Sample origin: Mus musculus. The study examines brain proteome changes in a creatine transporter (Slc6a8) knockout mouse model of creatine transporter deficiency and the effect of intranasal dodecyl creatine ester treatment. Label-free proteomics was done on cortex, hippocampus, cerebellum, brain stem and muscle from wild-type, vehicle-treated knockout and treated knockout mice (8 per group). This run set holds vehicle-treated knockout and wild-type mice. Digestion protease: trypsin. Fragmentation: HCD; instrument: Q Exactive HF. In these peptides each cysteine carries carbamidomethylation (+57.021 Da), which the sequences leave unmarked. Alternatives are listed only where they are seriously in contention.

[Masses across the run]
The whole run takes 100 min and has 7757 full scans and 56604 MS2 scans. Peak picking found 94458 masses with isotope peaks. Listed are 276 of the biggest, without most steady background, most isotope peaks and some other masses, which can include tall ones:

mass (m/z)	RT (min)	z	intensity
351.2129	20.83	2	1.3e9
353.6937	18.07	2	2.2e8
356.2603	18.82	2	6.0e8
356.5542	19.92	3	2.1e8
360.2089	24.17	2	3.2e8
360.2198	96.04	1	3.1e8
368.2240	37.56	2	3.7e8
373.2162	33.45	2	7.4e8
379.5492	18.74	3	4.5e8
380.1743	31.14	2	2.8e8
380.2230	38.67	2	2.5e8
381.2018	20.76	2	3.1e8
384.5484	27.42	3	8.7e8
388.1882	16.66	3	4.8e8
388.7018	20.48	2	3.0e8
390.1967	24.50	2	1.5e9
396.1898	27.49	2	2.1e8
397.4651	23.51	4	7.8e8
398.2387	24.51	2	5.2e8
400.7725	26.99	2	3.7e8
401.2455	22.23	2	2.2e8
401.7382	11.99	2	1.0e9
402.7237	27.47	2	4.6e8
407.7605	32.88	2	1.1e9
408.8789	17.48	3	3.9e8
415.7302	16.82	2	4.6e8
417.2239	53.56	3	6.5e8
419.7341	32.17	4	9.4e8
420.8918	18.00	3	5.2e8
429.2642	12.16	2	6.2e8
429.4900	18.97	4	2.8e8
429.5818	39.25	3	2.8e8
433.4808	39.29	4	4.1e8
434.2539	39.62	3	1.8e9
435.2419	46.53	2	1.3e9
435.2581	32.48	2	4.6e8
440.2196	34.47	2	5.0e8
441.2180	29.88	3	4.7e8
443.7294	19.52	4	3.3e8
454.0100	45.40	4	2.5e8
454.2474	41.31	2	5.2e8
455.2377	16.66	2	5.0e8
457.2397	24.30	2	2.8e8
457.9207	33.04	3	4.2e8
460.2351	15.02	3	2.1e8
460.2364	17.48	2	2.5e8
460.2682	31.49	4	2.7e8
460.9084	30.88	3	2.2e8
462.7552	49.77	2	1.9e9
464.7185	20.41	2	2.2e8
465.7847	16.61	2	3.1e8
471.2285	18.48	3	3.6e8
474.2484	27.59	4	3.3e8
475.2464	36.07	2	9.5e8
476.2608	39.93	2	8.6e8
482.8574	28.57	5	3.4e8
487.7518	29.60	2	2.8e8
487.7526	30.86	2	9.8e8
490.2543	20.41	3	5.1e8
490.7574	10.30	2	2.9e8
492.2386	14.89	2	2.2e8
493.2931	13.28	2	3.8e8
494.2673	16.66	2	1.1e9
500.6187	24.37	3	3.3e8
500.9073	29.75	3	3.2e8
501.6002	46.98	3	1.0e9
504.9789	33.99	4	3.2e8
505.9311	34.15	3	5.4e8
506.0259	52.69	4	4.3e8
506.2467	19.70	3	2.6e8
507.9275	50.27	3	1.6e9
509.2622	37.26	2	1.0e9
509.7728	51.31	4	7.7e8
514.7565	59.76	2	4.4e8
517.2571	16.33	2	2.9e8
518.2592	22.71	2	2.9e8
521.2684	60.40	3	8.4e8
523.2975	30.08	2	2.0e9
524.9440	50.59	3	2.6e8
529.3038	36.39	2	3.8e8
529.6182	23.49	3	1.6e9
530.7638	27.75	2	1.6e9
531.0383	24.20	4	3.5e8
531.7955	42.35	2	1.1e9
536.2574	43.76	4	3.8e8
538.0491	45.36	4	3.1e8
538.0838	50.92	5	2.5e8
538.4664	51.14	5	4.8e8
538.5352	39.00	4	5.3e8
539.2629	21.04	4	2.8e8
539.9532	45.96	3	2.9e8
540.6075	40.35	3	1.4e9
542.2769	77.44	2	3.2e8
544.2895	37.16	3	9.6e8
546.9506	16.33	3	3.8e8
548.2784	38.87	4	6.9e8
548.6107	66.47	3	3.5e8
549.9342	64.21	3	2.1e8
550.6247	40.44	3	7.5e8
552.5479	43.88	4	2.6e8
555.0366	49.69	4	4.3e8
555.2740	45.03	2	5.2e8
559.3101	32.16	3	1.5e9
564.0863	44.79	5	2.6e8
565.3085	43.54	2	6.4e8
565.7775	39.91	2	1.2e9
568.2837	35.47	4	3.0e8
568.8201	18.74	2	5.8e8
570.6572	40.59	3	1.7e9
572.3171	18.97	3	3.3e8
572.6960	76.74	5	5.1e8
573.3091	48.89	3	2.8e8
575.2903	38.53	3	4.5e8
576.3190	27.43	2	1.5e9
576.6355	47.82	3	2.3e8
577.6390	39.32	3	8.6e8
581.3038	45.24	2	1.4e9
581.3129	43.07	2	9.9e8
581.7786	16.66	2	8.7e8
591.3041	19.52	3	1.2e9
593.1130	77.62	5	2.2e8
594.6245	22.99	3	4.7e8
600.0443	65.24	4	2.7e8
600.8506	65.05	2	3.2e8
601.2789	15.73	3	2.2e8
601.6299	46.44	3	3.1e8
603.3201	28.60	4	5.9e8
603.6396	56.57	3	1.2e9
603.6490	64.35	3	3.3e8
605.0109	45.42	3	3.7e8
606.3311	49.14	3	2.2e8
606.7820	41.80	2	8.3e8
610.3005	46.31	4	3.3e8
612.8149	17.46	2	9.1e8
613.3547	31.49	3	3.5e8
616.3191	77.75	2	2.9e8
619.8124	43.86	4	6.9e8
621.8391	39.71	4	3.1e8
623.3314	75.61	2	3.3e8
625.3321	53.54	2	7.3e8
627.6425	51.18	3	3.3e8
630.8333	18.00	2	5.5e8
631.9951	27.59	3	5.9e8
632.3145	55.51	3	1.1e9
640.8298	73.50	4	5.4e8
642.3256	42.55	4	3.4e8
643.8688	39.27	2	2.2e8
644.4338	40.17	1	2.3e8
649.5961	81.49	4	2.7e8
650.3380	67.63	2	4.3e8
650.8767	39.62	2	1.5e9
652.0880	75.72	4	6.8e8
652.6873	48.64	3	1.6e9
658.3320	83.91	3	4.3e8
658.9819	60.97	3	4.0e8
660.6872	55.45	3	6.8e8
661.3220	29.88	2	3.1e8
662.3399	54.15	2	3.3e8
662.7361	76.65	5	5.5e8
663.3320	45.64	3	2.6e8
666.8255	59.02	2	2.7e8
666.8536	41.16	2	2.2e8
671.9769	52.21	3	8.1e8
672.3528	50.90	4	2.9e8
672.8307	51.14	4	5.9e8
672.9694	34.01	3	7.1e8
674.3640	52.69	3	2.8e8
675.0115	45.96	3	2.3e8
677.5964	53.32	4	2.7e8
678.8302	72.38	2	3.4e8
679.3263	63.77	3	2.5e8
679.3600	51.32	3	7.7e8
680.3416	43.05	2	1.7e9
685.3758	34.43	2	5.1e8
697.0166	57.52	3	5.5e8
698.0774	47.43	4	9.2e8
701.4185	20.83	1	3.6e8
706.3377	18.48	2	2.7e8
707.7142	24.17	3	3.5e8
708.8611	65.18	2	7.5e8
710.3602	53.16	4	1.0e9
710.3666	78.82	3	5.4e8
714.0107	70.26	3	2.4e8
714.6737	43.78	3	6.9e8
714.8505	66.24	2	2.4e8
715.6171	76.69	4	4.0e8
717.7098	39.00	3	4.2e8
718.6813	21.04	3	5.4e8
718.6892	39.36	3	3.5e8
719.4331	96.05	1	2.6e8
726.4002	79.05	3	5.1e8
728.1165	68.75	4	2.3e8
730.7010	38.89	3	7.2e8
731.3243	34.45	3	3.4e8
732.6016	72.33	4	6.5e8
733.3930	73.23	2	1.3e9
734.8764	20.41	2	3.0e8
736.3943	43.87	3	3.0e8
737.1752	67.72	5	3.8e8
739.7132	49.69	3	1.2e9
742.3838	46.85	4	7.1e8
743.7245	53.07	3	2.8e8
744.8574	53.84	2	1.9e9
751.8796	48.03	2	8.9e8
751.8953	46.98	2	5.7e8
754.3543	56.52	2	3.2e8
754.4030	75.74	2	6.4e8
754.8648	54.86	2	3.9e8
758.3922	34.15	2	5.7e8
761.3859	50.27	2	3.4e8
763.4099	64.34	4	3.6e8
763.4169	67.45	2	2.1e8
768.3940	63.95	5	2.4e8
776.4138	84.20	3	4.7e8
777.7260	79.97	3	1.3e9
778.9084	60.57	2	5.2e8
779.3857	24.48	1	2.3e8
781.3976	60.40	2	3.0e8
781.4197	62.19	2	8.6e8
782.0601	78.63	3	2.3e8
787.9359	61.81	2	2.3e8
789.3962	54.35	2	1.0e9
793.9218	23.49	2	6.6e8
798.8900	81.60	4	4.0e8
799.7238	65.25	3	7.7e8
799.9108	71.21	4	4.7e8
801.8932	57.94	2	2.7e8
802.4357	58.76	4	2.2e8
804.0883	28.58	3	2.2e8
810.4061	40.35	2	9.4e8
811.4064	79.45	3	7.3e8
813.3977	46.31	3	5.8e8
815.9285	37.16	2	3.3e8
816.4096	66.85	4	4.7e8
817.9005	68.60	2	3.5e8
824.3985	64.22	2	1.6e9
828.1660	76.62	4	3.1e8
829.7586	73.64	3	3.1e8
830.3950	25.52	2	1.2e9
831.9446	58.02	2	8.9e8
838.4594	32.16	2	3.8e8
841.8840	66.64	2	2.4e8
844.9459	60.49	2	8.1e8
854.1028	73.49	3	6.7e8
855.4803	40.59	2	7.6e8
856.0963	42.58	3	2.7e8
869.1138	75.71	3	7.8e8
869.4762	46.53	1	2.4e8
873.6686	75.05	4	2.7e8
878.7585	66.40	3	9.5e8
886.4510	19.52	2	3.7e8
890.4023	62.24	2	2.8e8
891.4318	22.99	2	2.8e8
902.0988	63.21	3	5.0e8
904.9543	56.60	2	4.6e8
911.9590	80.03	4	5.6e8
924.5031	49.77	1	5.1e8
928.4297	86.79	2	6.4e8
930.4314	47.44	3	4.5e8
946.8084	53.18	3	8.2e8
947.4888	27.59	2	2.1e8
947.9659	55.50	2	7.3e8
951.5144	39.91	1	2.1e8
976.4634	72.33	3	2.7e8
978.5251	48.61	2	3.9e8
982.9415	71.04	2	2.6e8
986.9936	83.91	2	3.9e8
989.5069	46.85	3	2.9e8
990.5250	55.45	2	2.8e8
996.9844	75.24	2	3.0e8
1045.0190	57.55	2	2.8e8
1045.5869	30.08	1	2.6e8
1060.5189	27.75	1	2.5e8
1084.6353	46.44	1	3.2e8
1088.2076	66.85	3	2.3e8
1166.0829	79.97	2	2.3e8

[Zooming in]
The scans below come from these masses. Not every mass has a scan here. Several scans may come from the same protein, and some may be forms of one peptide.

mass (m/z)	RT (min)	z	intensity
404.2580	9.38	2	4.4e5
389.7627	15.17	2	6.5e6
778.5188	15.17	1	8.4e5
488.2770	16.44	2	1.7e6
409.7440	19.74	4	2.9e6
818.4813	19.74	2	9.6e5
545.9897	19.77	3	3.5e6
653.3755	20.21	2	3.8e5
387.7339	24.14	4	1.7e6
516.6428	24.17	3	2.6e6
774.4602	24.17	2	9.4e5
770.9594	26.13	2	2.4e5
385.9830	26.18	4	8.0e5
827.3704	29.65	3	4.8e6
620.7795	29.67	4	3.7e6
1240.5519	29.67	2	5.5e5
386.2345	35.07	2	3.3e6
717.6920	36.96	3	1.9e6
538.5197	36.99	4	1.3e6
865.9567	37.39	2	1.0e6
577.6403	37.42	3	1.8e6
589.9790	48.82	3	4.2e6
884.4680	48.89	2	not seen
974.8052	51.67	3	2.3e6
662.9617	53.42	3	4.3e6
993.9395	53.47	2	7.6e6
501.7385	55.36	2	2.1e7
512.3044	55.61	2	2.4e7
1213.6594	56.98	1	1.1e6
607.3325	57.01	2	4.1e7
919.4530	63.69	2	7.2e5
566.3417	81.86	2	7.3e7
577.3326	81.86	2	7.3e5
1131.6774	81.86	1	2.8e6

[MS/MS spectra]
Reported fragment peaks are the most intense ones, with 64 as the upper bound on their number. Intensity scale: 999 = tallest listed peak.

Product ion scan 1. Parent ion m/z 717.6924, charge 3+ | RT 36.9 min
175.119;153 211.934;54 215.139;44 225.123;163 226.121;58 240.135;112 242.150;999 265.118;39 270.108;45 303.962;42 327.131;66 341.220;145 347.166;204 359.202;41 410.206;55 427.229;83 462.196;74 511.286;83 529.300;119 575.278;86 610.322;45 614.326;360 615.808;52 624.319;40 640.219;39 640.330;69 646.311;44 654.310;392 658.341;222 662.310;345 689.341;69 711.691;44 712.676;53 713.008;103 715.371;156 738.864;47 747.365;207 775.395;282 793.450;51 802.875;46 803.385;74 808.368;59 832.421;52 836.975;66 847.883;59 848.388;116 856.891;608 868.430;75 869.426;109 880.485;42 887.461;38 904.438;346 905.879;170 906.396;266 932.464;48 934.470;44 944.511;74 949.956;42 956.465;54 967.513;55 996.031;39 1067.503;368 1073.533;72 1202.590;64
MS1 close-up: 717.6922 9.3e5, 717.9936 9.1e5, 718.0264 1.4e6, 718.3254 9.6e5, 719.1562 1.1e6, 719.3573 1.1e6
Top candidate: GTEKLEPSNKYEISIDGDR
Confidence in the match: 0.99
From: Titin (Ttn, A2ASS6)
Labelled peaks: 175.119 y1, 347.166 y3, 462.196 y4, 575.278 y5, 662.310 y6, 775.395 y7, 904.438 y8, 1067.503 y9, 747.365 y13 2+, 868.430 y15 2+, 932.464 y16 2+, 529.300 b5, 658.341 b6, 956.465 b9, 624.319 b11 2+, 646.311 y11-H2O 2+, 802.875 y14-H2O 2+, 270.108 b3-H2O, 511.286 b5-H2O, 640.330 b6-H2O, 615.808 b11-NH3 2+, 711.691 precursor-H2O 3+, 427.229 PSNK internal

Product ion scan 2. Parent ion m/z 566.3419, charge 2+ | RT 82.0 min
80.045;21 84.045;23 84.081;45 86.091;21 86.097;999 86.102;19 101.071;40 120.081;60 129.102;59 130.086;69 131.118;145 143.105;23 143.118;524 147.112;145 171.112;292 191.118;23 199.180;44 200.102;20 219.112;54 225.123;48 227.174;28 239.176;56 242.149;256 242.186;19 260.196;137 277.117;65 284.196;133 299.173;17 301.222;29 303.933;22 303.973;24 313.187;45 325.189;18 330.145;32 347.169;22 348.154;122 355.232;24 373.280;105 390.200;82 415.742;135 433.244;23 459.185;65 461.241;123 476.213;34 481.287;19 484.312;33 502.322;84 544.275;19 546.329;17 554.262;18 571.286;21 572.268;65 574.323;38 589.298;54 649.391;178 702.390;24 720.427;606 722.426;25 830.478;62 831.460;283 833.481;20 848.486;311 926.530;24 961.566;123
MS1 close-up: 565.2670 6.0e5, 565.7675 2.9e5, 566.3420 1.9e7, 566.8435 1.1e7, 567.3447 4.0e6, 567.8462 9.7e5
Top candidate: GLLQAFELLK
Confidence in the match: 0.99
From: Titin (Ttn, A2ASS6)
Labelled peaks: 147.112 y1, 260.196 y2, 373.280 y3, 502.322 y4, 649.391 y5, 720.427 y6, 848.486 y7, 961.566 y8, 481.287 y8 2+, 171.112 b2, 284.196 b3, 129.102 y1-H2O, 130.086 y1-NH3, 242.186 y2-H2O, 484.312 y4-H2O, 830.478 y7-H2O, 831.460 y7-NH3, 415.742 y7-H2O 2+, 143.118 a2, 191.118 AF-CO internal, 199.180 LL-CO internal, 200.102 QA internal, 219.112 AF internal, 227.174 LL internal, 242.149 LQ internal, 277.117 FE internal, 313.187 LQA internal, 330.145 AFE-H2O internal, 347.169 QAF internal, 348.154 AFE internal, 355.232 LLQ internal, 390.200 FEL internal, 461.241 AFEL internal, 476.213 QAFE internal, 84.045 immonium E-H2O, 84.081 immonium K-NH3, 86.097 immonium L/I, 101.071 immonium Q, 120.081 immonium F

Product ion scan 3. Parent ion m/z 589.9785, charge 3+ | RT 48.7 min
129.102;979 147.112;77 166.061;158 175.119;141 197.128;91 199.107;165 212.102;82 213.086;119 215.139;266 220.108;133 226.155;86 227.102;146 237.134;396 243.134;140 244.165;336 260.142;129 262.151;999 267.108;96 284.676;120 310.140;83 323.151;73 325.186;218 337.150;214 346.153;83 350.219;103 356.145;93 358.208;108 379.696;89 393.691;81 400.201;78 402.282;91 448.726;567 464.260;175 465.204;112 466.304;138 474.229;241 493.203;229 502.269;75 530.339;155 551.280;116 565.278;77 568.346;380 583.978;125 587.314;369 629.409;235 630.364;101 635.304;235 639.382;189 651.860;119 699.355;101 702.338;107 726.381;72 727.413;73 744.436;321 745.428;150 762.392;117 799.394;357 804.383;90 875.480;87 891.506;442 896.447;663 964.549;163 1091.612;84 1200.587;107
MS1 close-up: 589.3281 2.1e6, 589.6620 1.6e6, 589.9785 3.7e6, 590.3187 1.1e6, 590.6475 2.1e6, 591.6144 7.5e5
Top candidate: EIKLEMKPPDIPDSR
Confidence in the match: 0.90
From: Titin (Ttn, A2ASS6)
Labelled peaks: 175.119 y1, 262.151 y2, 474.229 y4, 587.314 y5, 702.338 y6, 799.394 y7, 400.201 y7 2+, 896.447 y8, 448.726 y8 2+, 699.355 y12 2+, 243.134 b2, 466.304 b4-H2O, 726.381 b6-H2O, 215.139 a2, 583.978 precursor-H2O 3+, 310.140 PPD internal, 502.269 KLEM internal, 635.304 PPDIPD internal
Further peaks fit a co-eluting peptide: VHINPNSLFDVQVKR (3+, m/z 589.33): 237.134 b2, 350.219 b3, 402.282 y3, 464.260 b4, 530.339 y4, 629.409 y5, 744.436 y6, 762.392 b7, 891.506 y7, 1091.612 y9

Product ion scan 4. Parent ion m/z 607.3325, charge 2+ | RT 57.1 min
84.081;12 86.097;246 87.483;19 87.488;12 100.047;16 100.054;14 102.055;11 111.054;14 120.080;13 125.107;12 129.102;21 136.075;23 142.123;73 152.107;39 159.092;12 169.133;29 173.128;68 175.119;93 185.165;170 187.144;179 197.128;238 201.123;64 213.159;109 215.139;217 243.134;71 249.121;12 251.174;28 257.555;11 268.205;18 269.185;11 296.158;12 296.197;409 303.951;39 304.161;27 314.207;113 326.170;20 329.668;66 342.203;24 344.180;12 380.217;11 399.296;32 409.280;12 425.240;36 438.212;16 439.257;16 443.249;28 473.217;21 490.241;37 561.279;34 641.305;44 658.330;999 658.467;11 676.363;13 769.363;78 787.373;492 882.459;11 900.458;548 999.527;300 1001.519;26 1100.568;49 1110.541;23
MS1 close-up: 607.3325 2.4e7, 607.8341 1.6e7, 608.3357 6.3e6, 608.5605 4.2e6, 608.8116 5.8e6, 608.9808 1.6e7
Top candidate: LTVIEPAWER
Confidence in the match: 0.99
From: Titin (Ttn, A2ASS6)
Labelled peaks: 175.119 y1, 304.161 y2, 490.241 y3, 561.279 y4, 658.330 y5, 329.668 y5 2+, 787.373 y6, 900.458 y7, 999.527 y8, 1100.568 y9, 215.139 b2, 314.207 b3, 473.217 y3-NH3, 641.305 y5-NH3, 769.363 y6-H2O, 197.128 b2-H2O, 296.197 b3-H2O, 409.280 b4-H2O, 187.144 a2, 173.128 TV-CO internal, 185.165 VI-CO internal, 201.123 TV internal, 213.159 VI internal, 243.134 IE internal, 342.203 VIE internal, 439.257 VIEP internal, 443.249 TVIE internal, 86.097 immonium L/I, 102.055 immonium E, 159.092 immonium W

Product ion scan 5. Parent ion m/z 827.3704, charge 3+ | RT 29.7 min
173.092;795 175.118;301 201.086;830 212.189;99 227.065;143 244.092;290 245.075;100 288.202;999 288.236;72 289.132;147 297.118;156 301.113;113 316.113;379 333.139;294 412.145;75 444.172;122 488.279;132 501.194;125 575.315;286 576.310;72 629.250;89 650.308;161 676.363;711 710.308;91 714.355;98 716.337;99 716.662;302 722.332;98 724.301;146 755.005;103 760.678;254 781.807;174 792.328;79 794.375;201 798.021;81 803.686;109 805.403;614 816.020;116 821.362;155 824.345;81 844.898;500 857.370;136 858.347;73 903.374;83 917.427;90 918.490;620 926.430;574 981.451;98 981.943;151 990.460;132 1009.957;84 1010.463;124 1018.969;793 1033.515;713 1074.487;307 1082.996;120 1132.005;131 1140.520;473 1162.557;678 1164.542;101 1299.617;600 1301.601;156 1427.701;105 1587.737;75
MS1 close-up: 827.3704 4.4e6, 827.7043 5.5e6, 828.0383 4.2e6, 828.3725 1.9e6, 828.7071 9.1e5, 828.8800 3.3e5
Top candidate: AEDQGQYTCKHEDLETSAELR
Confidence in the match: 0.99
From: Titin (Ttn, A2ASS6)
Labelled peaks: 175.118 y1, 288.202 y2, 488.279 y4, 575.315 y5, 676.363 y6, 805.403 y7, 918.490 y8, 1033.515 y9, 1162.557 y10, 1299.617 y11, 650.308 y11 2+, 1427.701 y12, 714.355 y12 2+, 1587.737 y13, 794.375 y13 2+, 844.898 y14 2+, 926.430 y15 2+, 990.460 y16 2+, 1018.969 y17 2+, 1082.996 y18 2+, 722.332 y18 3+, 1140.520 y19 2+, 760.678 y19 3+, 803.686 y20 3+, 201.086 b2, 316.113 b3, 444.172 b4, 501.194 b5, 629.250 b6, 724.301 b12 2+, 781.807 b13 2+, 917.427 y15-H2O 2+, 981.451 y16-H2O 2+, 981.943 y16-NH3 2+, 1009.957 y17-H2O 2+, 1010.463 y17-NH3 2+, 1074.487 y18-NH3 2+, 1132.005 y19-NH3 2+, 173.092 a2, 821.362 precursor-H2O 3+, 227.065 ED-H2O internal, 244.092 DQ internal, 245.075 ED internal, 289.132 CK internal, 301.113 DQG internal

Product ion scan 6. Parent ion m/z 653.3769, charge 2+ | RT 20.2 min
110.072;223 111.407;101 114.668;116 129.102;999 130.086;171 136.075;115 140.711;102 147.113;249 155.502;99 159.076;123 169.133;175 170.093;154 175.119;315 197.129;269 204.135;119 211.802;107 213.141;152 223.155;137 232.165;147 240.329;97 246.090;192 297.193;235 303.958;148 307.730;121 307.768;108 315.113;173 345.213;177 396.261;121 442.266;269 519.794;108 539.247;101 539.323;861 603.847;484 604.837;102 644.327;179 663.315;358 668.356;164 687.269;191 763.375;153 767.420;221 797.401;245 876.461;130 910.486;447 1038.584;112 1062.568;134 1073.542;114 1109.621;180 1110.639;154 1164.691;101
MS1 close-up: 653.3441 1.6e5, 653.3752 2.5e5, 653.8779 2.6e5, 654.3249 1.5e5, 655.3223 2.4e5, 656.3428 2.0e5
Top candidate: VPAKIEEPPPTK
Confidence in the match: 0.99
From: Titin (Ttn, A2ASS6)
Labelled peaks: 147.113 y1, 345.213 y3, 442.266 y4, 539.323 y5, 668.356 y6, 797.401 y7, 910.486 y8, 1038.584 y9, 519.794 y9 2+, 1109.621 y10, 603.847 y11 2+, 197.129 b2, 396.261 b4, 767.420 b7, 129.102 y1-H2O, 130.086 y1-NH3, 169.133 a2, 297.193 PAK internal

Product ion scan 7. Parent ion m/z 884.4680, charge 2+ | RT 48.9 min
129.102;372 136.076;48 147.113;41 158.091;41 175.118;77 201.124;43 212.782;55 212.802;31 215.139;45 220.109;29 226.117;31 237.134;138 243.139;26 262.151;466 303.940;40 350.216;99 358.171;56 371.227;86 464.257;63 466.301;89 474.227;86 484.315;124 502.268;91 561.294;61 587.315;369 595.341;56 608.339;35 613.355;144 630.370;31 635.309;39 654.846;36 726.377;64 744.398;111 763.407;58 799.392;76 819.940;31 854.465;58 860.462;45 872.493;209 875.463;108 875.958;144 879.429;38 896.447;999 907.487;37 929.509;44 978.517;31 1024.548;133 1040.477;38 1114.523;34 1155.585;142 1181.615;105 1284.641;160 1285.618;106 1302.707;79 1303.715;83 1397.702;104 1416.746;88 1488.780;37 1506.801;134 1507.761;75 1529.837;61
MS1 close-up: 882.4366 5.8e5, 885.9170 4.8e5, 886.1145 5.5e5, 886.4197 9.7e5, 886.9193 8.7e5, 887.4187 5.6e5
The same neutral mass as scan 3, at another charge and at about the same time. The peaks in common include that scan's y1, y2, y4, y5, y7 and y8.
Top candidate: EIKLEMKPPDIPDSR
Confidence in the match: 0.99
From: Titin (Ttn, A2ASS6)
Labelled peaks: 175.118 y1, 262.151 y2, 474.227 y4, 587.315 y5, 799.392 y7, 896.447 y8, 1024.548 y9, 1155.585 y10, 1284.641 y11, 1397.702 y12, 763.407 y13 2+, 819.940 y14 2+, 371.227 b3, 484.315 b4, 613.355 b5, 744.398 b6, 872.493 b7, 1181.615 b10, 1506.801 b13, 158.091 y1-NH3, 879.429 y8-NH3, 466.301 b4-H2O, 595.341 b5-H2O, 726.377 b6-H2O, 854.465 b7-H2O, 1488.780 b13-H2O, 215.139 a2, 875.463 precursor-H2O 2+, 875.958 precursor-NH3 2+, 502.268 KLEM internal

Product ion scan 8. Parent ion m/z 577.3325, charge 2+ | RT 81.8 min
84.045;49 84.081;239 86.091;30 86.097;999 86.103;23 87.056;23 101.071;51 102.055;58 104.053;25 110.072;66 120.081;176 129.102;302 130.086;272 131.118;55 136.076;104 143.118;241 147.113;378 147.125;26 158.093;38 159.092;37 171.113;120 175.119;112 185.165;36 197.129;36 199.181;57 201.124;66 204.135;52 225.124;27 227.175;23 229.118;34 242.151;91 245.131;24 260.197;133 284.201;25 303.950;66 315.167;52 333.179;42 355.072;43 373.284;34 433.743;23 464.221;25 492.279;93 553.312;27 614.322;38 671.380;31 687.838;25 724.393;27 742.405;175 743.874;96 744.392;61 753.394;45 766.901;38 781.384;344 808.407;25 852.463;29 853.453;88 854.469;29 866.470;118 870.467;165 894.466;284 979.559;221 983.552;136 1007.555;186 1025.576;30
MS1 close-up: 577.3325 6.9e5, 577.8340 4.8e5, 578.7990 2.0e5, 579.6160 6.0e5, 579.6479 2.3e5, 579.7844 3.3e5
Relative to scan 2, this peptide measures about 21.98 Da heavier. The peaks in common include that scan's b2, y1, y2 and y3. Shifted by that mass, divided by the ion's charge: that scan's y6 to 742.405, y7 to 870.467, y8 to 983.552, y8 2+ to 492.279.
Top candidate: GLLQAFELLK with a sodium ion in place of a proton (+21.982 Da) (unlocalised)
Confidence in the match: 0.90
From: Titin (Ttn, A2ASS6)
Labelled peaks: 147.113 y1, 260.197 y2, 373.284 y3, 742.405 y6, 870.467 y7, 983.552 y8, 492.279 y8 2+, 171.113 b2, 781.384 b7, 894.466 b8, 1007.555 b9, 129.102 y1-H2O, 130.086 y1-NH3, 724.393 y6-H2O, 852.463 y7-H2O, 143.118 a2, 753.394 a7, 866.470 a8, 979.559 a9, 199.181 LL-CO internal, 227.175 LL internal, 242.151 LQ internal, 84.045 immonium Q-NH3, 84.081 immonium K-NH3, 86.097 immonium L/I, 101.071 immonium Q, 120.081 immonium F

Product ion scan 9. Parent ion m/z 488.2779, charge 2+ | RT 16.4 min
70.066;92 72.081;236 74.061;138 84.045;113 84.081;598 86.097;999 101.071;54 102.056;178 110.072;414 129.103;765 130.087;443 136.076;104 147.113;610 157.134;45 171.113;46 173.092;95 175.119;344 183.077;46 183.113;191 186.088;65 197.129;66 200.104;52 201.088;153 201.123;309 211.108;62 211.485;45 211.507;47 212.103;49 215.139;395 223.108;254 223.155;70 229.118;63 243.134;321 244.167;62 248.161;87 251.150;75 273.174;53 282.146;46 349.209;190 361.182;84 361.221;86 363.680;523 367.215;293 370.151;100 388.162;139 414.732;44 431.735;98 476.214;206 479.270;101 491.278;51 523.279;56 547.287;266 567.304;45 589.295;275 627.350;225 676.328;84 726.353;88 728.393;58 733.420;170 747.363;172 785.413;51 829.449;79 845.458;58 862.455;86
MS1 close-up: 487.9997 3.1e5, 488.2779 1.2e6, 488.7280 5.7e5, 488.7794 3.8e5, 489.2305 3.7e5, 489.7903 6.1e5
Top candidate: LEIRDTTK
Confidence in the match: 0.99
From: Titin (Ttn, A2ASS6)
Labelled peaks: 147.113 y1, 248.161 y2, 349.209 y3, 733.420 y6, 367.215 y6 2+, 862.455 y7, 431.735 y7 2+, 243.134 b2, 627.350 b5, 728.393 b6, 829.449 b7, 129.103 y1-H2O, 130.087 y1-NH3, 215.139 a2, 479.270 precursor-H2O 2+, 74.061 immonium T, 84.045 immonium E-H2O, 84.081 immonium K-NH3, 86.097 immonium L/I, 102.056 immonium E

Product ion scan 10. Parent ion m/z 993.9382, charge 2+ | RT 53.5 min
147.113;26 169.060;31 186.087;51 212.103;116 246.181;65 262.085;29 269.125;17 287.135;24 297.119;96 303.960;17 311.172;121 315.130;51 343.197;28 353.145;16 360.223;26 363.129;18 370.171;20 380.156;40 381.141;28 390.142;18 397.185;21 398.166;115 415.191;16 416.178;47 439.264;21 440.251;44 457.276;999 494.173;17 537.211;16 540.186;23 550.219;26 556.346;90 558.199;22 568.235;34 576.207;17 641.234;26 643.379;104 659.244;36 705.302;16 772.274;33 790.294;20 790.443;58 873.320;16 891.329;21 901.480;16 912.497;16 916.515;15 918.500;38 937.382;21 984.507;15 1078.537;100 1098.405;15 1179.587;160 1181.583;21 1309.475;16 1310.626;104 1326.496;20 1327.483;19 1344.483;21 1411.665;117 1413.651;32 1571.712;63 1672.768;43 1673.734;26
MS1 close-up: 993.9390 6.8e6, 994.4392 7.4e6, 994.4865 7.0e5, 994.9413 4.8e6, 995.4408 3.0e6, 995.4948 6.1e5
Top candidate: EGQTCTMTCQFSVPNVK
Confidence in the match: 0.99
From: Titin (Ttn, A2ASS6)
Labelled peaks: 147.113 y1, 246.181 y2, 360.223 y3, 457.276 y4, 556.346 y5, 643.379 y6, 790.443 y7, 918.500 y8, 1078.537 y9, 1179.587 y10, 1310.626 y11, 1411.665 y12, 1571.712 y13, 1672.768 y14, 315.130 b3, 416.178 b4, 576.207 b5, 1344.483 b11, 343.197 y3-NH3, 439.264 y4-H2O, 440.251 y4-NH3, 901.480 y8-NH3, 169.060 b2-H2O, 297.119 b3-H2O, 398.166 b4-H2O, 558.199 b5-H2O, 659.244 b6-H2O, 790.294 b7-H2O, 891.329 b8-H2O, 1326.496 b11-H2O, 1327.483 b11-NH3, 287.135 a3, 186.087 GQ internal, 212.103 PN internal, 262.085 TC internal, 311.172 VPN internal, 390.142 QTC internal, 494.173 TCTM internal, 537.211 TCQF internal

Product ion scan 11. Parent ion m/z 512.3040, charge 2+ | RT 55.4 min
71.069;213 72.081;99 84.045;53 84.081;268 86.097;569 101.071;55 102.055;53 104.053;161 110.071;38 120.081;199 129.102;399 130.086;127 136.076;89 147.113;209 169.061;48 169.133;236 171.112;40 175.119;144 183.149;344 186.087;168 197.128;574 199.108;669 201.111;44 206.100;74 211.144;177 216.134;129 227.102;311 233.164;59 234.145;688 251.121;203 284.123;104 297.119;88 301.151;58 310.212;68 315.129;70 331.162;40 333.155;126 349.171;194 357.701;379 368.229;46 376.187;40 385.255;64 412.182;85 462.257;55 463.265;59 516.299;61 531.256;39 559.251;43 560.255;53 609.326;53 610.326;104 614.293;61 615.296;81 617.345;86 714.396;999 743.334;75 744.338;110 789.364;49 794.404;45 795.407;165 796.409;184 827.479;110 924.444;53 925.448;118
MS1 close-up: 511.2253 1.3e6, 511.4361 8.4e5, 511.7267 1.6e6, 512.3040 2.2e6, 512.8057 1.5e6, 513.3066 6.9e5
Top candidate: VPIPTMPIR
Confidence in the match: 0.99
From: Titin (Ttn, A2ASS6)
Labelled peaks: 175.119 y1, 385.255 y3, 516.299 y4, 617.345 y5, 714.396 y6, 357.701 y6 2+, 827.479 y7, 197.128 b2, 310.212 b3, 368.229 y3-NH3, 169.133 a2, 72.081 immonium V, 86.097 immonium L/I, 104.053 immonium M

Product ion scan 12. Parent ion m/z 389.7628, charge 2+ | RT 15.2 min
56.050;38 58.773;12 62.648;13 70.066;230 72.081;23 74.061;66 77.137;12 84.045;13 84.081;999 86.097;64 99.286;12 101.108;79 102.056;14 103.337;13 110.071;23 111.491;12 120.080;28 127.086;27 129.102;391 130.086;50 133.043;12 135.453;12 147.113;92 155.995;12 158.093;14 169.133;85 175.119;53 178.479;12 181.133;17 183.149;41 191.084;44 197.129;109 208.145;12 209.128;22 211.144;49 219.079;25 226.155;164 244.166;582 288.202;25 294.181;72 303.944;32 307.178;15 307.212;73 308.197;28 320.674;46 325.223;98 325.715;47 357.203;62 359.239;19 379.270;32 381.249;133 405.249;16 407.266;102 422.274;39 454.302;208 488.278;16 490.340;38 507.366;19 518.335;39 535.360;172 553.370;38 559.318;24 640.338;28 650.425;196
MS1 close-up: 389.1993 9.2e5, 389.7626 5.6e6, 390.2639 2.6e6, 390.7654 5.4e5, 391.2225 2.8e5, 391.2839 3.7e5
Top candidate: KPVPIPK
Confidence in the match: 0.99
From: Titin (Ttn, A2ASS6)
Labelled peaks: 147.113 y1, 244.166 y2, 454.302 y4, 553.370 y5, 650.425 y6, 325.715 y6 2+, 226.155 b2, 325.223 b3, 422.274 b4, 535.360 b5, 129.102 y1-H2O, 130.086 y1-NH3, 208.145 b2-H2O, 209.128 b2-NH3, 307.212 b3-H2O, 308.197 b3-NH3, 405.249 b4-NH3, 518.335 b5-NH3, 101.108 a1, 507.366 a5, 381.249 precursor-NH3 2+, 169.133 PV-CO internal, 183.149 PI-CO internal, 197.129 PV internal, 211.144 PI internal, 294.181 PVP internal, 407.266 PVPI internal, 70.066 immonium P, 72.081 immonium V, 84.081 immonium K-NH3, 86.097 immonium L/I

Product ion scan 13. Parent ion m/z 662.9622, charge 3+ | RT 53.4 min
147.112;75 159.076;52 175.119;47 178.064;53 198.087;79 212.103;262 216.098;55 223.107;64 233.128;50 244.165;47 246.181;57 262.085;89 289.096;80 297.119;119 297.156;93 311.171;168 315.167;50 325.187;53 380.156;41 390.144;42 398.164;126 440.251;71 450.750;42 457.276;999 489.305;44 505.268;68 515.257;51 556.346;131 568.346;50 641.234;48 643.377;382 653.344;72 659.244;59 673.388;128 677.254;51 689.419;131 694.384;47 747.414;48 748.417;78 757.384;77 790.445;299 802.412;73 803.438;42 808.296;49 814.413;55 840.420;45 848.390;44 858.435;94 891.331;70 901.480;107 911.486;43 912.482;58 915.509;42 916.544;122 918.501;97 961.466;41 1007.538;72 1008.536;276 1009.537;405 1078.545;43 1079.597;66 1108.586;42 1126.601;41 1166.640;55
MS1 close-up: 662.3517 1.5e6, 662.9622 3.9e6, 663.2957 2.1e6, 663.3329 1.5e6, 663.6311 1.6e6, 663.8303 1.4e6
The same neutral mass as scan 10, in a different charge state and at about the same time. The peaks in common include that scan's y1, y2, y4, y5, y6, y7, y8 and y9.
Top candidate: EGQTCTMTCQFSVPNVK
Confidence in the match: 0.99
From: Titin (Ttn, A2ASS6)
Labelled peaks: 147.112 y1, 246.181 y2, 457.276 y4, 556.346 y5, 643.377 y6, 790.445 y7, 918.501 y8, 1078.545 y9, 677.254 b6, 808.296 b7, 440.251 y4-NH3, 901.480 y8-NH3, 450.750 y8-H2O 2+, 297.119 b3-H2O, 398.164 b4-H2O, 659.244 b6-H2O, 891.331 b8-H2O, 159.076 a2, 212.103 PN internal, 262.085 TC internal, 289.096 CQ internal, 311.171 VPN internal, 390.144 QTC internal
Further peaks fit a co-eluting peptide: SASYNLSLTLQK (2+, m/z 662.86): 489.305 y4, 689.419 y6, 916.544 y8, 1166.640 y10

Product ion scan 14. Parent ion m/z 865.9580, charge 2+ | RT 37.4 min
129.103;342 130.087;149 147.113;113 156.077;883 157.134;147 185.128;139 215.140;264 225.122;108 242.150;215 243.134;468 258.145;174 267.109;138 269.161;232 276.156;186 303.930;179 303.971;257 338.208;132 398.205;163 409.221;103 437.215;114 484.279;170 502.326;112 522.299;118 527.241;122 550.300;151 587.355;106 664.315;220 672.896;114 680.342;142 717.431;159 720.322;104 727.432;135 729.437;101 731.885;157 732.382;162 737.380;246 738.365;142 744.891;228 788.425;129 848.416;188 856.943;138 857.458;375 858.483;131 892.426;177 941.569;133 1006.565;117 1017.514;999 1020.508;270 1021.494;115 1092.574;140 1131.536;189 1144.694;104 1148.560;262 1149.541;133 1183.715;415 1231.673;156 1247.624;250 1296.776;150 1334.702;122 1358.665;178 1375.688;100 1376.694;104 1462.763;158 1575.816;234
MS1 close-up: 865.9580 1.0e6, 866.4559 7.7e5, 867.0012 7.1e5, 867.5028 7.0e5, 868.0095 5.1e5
Top candidate: EIIQVQKEVHEELH
Confidence in the match: 0.99
From: Titin (Ttn, A2ASS6)
Labelled peaks: 156.077 y1, 269.161 y2, 398.205 y3, 527.241 y4, 664.315 y5, 892.426 y7, 1020.508 y8, 1148.560 y9, 1247.624 y10, 1375.688 y11, 744.891 y12 2+, 243.134 b2, 484.279 b4, 1462.763 b12, 731.885 b12 2+, 1575.816 b13, 788.425 b13 2+, 1131.536 y9-NH3, 1358.665 y11-NH3, 225.122 b2-H2O, 338.208 b3-H2O, 215.140 a2, 856.943 precursor-H2O 2+, 857.458 precursor-NH3 2+, 242.150 IQ internal, 258.145 KE internal, 267.109 HE internal, 732.382 b12 2+ M+1, 1376.694 y11 M+1

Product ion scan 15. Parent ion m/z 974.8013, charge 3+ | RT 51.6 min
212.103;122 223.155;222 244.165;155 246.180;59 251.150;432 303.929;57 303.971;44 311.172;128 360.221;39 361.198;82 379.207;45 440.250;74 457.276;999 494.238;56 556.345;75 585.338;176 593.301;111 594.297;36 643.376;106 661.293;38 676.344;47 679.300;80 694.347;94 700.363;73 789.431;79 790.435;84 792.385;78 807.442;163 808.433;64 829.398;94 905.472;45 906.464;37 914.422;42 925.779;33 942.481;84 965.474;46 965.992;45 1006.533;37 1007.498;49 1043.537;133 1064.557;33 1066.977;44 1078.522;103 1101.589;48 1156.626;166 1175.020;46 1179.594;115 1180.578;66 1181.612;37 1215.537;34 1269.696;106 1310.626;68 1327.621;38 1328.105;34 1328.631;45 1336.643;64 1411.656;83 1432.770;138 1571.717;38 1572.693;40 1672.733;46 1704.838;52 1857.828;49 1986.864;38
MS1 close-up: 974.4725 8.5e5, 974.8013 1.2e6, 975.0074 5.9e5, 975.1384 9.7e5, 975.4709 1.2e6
Top candidate: HLQDVTLKEGQTCTMTCQFSVPNVK selected as M+1
Confidence in the match: 0.85
From: Titin (Ttn, A2ASS6)
Labelled peaks: 246.180 y2, 360.221 y3, 457.276 y4, 556.345 y5, 643.376 y6, 790.435 y7, 1078.522 y9, 1179.594 y10, 1310.626 y11, 1411.656 y12, 1571.717 y13, 1672.733 y14, 1857.828 y16, 1986.864 y17, 251.150 b2, 379.207 b3, 494.238 b4, 593.301 b5, 694.347 b6, 807.442 b7, 1064.557 b9, 440.250 y4-NH3, 1327.621 y23-NH3 2+, 361.198 b3-H2O, 676.344 b6-H2O, 789.431 b7-H2O, 1175.020 b20-NH3 2+, 223.155 a2, 212.103 PN internal, 311.172 VPN internal

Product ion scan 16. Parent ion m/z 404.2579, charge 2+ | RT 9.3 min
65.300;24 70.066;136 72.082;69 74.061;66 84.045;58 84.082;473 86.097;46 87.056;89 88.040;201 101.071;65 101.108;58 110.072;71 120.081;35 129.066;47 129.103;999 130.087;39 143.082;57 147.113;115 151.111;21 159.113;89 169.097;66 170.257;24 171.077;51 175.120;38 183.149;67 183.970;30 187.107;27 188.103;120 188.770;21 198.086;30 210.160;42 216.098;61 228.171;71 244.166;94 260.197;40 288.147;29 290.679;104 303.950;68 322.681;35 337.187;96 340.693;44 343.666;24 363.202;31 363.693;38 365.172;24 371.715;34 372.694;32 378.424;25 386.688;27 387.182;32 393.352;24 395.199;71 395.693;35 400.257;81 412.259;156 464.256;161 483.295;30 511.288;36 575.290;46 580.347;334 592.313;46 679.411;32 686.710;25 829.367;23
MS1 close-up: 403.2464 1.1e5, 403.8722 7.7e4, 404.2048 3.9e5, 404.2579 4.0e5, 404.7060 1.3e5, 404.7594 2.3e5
Top candidate: KVPAPAPK
Confidence in the match: 0.99
From: Titin (Ttn, A2ASS6)
Labelled peaks: 147.113 y1, 244.166 y2, 412.259 y4, 483.295 y5, 580.347 y6, 290.679 y6 2+, 679.411 y7, 228.171 b2, 129.103 y1-H2O, 130.087 y1-NH3, 210.160 b2-H2O, 101.108 a1, 337.187 PAPA internal, 70.066 immonium P, 72.082 immonium V, 84.082 immonium K-NH3

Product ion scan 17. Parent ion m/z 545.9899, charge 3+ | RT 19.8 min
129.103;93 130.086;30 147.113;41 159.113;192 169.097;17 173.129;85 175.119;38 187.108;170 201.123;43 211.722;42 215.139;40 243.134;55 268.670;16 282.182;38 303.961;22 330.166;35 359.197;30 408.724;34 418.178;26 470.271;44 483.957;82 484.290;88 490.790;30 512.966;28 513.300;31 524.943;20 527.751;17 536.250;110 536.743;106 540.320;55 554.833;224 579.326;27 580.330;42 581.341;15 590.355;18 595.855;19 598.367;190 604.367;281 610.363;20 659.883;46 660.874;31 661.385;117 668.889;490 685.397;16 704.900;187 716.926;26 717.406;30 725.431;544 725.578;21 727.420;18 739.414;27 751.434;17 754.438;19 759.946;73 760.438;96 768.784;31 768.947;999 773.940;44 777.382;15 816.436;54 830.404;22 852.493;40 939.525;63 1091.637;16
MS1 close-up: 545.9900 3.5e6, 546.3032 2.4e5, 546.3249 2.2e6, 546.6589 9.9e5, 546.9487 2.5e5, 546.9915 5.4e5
Top candidate: VSIEVPKREPRPTK
Confidence in the match: 0.99
From: Titin (Ttn, A2ASS6)
Labelled peaks: 147.113 y1, 598.367 y5, 554.833 y9 2+, 604.367 y10 2+, 668.889 y11 2+, 725.431 y12 2+, 483.957 y12 3+, 768.947 y13 2+, 512.966 y13 3+, 187.108 b2, 129.103 y1-H2O, 130.086 y1-NH3, 484.290 y4-NH3, 581.341 y5-NH3, 1091.637 y9-NH3, 595.855 y10-NH3 2+, 659.883 y11-H2O 2+, 759.946 y13-H2O 2+, 760.438 y13-NH3 2+, 169.097 b2-H2O, 282.182 b3-H2O, 159.113 a2, 173.129 SI-CO internal, 201.123 SI internal, 215.139 IE-CO internal, 243.134 IE internal, 330.166 SIE internal, 513.300 y13 3+ M+1

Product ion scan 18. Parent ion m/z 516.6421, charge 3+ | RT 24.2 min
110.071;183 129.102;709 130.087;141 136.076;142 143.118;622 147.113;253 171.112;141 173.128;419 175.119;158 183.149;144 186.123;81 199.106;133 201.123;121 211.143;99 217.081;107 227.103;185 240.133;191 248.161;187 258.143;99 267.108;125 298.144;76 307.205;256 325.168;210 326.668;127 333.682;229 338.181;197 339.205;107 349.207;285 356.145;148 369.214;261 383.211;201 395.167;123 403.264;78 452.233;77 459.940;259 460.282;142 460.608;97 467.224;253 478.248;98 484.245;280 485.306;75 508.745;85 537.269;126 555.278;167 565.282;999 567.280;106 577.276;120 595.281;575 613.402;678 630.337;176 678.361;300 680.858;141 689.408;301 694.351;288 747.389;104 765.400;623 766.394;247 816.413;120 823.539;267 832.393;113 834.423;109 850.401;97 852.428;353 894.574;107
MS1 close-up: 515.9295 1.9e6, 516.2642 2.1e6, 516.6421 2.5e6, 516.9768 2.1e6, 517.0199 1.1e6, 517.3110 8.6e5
Top candidate: AVPEEKAPLPIQKK
Confidence in the match: 0.90
From: Titin (Ttn, A2ASS6)
Labelled peaks: 147.113 y1, 403.264 y3, 613.402 y5, 307.205 y5 2+, 823.539 y7, 894.574 y8, 689.408 y12 2+, 459.940 y12 3+, 171.112 b2, 129.102 y1-H2O, 130.087 y1-NH3, 143.118 a2, 339.205 PIQ internal, 356.145 PEE internal, 555.278 PEEKA internal
Further peaks fit a co-eluting peptide: SIHEQVSSISETTK (3+, m/z 515.93): 201.123 b2, 248.161 y2, 338.181 b3, 349.207 y3, 467.224 b4, 478.248 y4, 565.282 y5, 595.281 b5, 678.361 y6, 694.351 b6, 765.400 y7, 852.428 y8

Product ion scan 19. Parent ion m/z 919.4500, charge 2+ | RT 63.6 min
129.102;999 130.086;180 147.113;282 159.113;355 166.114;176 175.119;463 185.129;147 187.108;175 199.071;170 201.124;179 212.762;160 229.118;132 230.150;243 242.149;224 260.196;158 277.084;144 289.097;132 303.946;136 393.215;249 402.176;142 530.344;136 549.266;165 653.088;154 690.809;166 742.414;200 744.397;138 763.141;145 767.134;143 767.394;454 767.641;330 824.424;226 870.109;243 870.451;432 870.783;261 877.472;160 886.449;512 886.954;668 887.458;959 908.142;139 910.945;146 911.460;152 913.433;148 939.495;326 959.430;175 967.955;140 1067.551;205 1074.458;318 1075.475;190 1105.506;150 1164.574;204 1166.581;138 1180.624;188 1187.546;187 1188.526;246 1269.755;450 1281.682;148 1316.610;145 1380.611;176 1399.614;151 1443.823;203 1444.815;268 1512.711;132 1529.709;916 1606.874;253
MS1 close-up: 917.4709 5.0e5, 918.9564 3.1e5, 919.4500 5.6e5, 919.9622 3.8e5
Top candidate: KGSGEEEEIDIM[Oxidation]ELLK selected as M+2
Confidence in the match: 0.75
From: Titin (Ttn, A2ASS6), if the peptide is right
Labelled peaks: 147.113 y1, 260.196 y2, 877.472 y7, 959.430 b9, 1074.458 b10, 1187.546 b11, 129.102 y1-H2O, 130.086 y1-NH3, 1399.614 b13-CH4SO, 1512.711 b14-CH4SO, 886.449 precursor-CH4SO 2+, 886.954 precursor-CH4SO 2+ M+1, 887.458 precursor-CH4SO 2+ M+2

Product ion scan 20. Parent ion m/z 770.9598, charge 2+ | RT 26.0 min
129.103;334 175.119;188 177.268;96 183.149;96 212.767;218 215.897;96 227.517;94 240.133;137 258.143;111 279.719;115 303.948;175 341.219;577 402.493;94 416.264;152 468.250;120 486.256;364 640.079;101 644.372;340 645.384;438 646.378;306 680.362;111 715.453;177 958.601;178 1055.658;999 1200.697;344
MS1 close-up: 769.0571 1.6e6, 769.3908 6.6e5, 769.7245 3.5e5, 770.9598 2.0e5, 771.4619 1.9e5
Top candidate: KEEVPPPKVPVPPK
Confidence in the match: 0.90
From: Titin (Ttn, A2ASS6)
Labelled peaks: 341.219 y3, 958.601 y9, 1055.658 y10, 258.143 b2, 486.256 b4, 680.362 b6, 1200.697 b11, 129.103 y1-H2O, 240.133 b2-H2O, 468.250 b4-H2O

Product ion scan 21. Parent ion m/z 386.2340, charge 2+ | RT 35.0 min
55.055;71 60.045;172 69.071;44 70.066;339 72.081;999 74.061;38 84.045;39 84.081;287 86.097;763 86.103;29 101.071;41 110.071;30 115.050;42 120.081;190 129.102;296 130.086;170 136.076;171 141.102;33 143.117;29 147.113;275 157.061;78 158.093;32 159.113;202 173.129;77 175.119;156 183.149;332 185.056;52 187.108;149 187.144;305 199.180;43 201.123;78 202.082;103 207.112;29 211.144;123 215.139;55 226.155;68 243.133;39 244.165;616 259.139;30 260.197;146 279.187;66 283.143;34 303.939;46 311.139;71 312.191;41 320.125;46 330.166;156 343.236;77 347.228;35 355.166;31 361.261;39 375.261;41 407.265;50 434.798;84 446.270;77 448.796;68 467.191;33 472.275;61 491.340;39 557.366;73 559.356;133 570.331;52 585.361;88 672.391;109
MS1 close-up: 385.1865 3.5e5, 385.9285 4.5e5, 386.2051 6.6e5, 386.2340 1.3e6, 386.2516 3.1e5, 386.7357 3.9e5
Top candidate: VSIEVPK
Confidence in the match: 0.99
From: Titin (Ttn, A2ASS6)
Labelled peaks: 147.113 y1, 244.165 y2, 343.236 y3, 472.275 y4, 585.361 y5, 672.391 y6, 187.108 b2, 129.102 y1-H2O, 130.086 y1-NH3, 226.155 y2-H2O, 159.113 a2, 173.129 SI-CO internal, 201.123 SI internal, 215.139 IE-CO internal, 243.133 IE internal, 330.166 SIE internal, 60.045 immonium S, 70.066 immonium P, 72.081 immonium V, 84.045 immonium E-H2O, 84.081 immonium K-NH3, 86.097 immonium L/I

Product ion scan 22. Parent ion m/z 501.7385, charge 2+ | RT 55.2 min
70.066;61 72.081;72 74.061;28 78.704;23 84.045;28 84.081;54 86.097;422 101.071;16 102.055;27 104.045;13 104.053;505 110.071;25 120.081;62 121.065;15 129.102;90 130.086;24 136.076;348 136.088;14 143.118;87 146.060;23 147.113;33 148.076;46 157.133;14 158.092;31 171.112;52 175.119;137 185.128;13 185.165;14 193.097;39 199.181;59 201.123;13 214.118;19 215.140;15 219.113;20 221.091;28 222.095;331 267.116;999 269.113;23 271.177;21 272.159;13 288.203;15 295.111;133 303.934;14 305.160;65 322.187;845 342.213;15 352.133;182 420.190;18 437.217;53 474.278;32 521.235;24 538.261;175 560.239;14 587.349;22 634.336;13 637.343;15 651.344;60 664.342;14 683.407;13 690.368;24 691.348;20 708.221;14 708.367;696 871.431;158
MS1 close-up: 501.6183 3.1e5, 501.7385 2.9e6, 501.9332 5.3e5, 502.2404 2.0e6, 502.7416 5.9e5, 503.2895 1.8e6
Top candidate: MYGITDFR
Confidence in the match: 0.99
From: Titin (Ttn, A2ASS6)
Labelled peaks: 175.119 y1, 322.187 y2, 437.217 y3, 538.261 y4, 651.344 y5, 708.367 y6, 871.431 y7, 295.111 b2, 352.133 b3, 158.092 y1-NH3, 305.160 y2-NH3, 420.190 y3-NH3, 521.235 y4-NH3, 267.116 a2, 143.118 GI-CO internal, 171.112 GI internal, 193.097 YG-CO internal, 215.140 IT internal, 221.091 YG internal, 272.159 GIT internal, 74.061 immonium T, 86.097 immonium L/I, 104.053 immonium M, 120.081 immonium F, 136.076 immonium Y

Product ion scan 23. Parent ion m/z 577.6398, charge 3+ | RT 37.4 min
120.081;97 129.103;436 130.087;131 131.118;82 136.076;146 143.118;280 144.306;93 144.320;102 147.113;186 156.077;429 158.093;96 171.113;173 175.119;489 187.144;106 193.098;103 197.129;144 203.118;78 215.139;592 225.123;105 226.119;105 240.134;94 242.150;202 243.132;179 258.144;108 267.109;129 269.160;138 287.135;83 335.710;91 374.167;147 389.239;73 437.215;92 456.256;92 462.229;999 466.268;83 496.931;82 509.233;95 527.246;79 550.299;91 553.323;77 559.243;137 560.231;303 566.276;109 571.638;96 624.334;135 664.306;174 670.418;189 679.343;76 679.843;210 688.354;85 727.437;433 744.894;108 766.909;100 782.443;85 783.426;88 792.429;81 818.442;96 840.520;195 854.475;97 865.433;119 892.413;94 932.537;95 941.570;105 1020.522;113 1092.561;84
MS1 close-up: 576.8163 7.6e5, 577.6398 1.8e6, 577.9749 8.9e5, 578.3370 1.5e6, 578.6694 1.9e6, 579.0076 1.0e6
The same neutral mass as scan 14, in a different charge state and at about the same time. Shared peaks include that scan's b2, y1, y2, y4, y5, y7, y8 and y12 2+.
Top candidate: EIIQVQKEVHEELH
Confidence in the match: 0.99
From: Titin (Ttn, A2ASS6)
Labelled peaks: 156.077 y1, 269.160 y2, 527.246 y4, 664.306 y5, 892.413 y7, 1020.522 y8, 624.334 y10 2+, 688.354 y11 2+, 744.894 y12 2+, 496.931 y12 3+, 243.132 b2, 509.233 y4-H2O, 566.276 y9-NH3 2+, 679.343 y11-H2O 2+, 679.843 y11-NH3 2+, 792.429 y13-H2O 2+, 225.123 b2-H2O, 466.268 b4-H2O, 215.139 a2, 571.638 precursor-H2O 3+

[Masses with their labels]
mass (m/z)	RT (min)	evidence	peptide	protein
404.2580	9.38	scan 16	KVPAPAPK	Ttn
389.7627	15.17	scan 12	KPVPIPK	Ttn
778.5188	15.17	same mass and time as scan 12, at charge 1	KPVPIPK	Ttn
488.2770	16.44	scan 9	LEIRDTTK	Ttn
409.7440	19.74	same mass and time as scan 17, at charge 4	VSIEVPKREPRPTK	Ttn
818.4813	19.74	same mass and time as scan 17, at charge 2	VSIEVPKREPRPTK	Ttn
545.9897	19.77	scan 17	VSIEVPKREPRPTK	Ttn
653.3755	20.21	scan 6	VPAKIEEPPPTK	Ttn
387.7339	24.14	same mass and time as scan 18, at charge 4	AVPEEKAPLPIQKK	Ttn
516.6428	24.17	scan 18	AVPEEKAPLPIQKK	Ttn
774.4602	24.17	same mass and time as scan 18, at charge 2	AVPEEKAPLPIQKK	Ttn
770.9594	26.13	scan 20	KEEVPPPKVPVPPK	Ttn
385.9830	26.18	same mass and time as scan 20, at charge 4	KEEVPPPKVPVPPK	Ttn
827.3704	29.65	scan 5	AEDQGQYTCKHEDLETSAELR	Ttn
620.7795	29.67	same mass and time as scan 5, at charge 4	AEDQGQYTCKHEDLETSAELR	Ttn
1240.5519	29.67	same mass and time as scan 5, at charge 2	AEDQGQYTCKHEDLETSAELR	Ttn
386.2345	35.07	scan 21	VSIEVPK	Ttn
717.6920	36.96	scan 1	GTEKLEPSNKYEISIDGDR	Ttn
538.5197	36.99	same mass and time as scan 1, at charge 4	GTEKLEPSNKYEISIDGDR	Ttn
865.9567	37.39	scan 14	EIIQVQKEVHEELH	Ttn
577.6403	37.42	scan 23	EIIQVQKEVHEELH	Ttn
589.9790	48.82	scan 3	EIKLEMKPPDIPDSR	Ttn
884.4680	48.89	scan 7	EIKLEMKPPDIPDSR	Ttn
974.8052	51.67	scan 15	HLQDVTLKEGQTCTMTCQFSVPNVK selected as M+1	Ttn
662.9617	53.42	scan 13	EGQTCTMTCQFSVPNVK	Ttn
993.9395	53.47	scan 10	EGQTCTMTCQFSVPNVK	Ttn
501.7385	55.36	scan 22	MYGITDFR	Ttn
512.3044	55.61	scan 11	VPIPTMPIR	Ttn
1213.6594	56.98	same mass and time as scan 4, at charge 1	LTVIEPAWER	Ttn
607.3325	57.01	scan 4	LTVIEPAWER	Ttn
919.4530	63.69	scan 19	KGSGEEEEIDIM[Oxidation]ELLK selected as M+2 (uncertain)	Ttn, if the peptide is right
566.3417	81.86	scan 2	GLLQAFELLK	Ttn
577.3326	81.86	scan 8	GLLQAFELLK with a sodium ion in place of a proton (+21.982 Da) (unlocalised)	Ttn
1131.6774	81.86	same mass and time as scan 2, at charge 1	GLLQAFELLK	Ttn

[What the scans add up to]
- Scans 1, 2, 3, 4, 5, 6, 7, 8, 9, 10, 11, 12, 13, 14, 15, 16, 17, 18, 20, 21, 22 and 23: 18 peptides of Titin (Ttn, A2ASS6). These scans cover residues 9400-9407, 9485-9502, 9581-9599, 9628-9662, 9696-9716, 9815-9838, 10035-10048, 10215-10221, 10304-10317, 10443-10454, 10467-10474, 10578-10591 and 10691-10704 of its 35213 residues. Scan 19 may belong here too.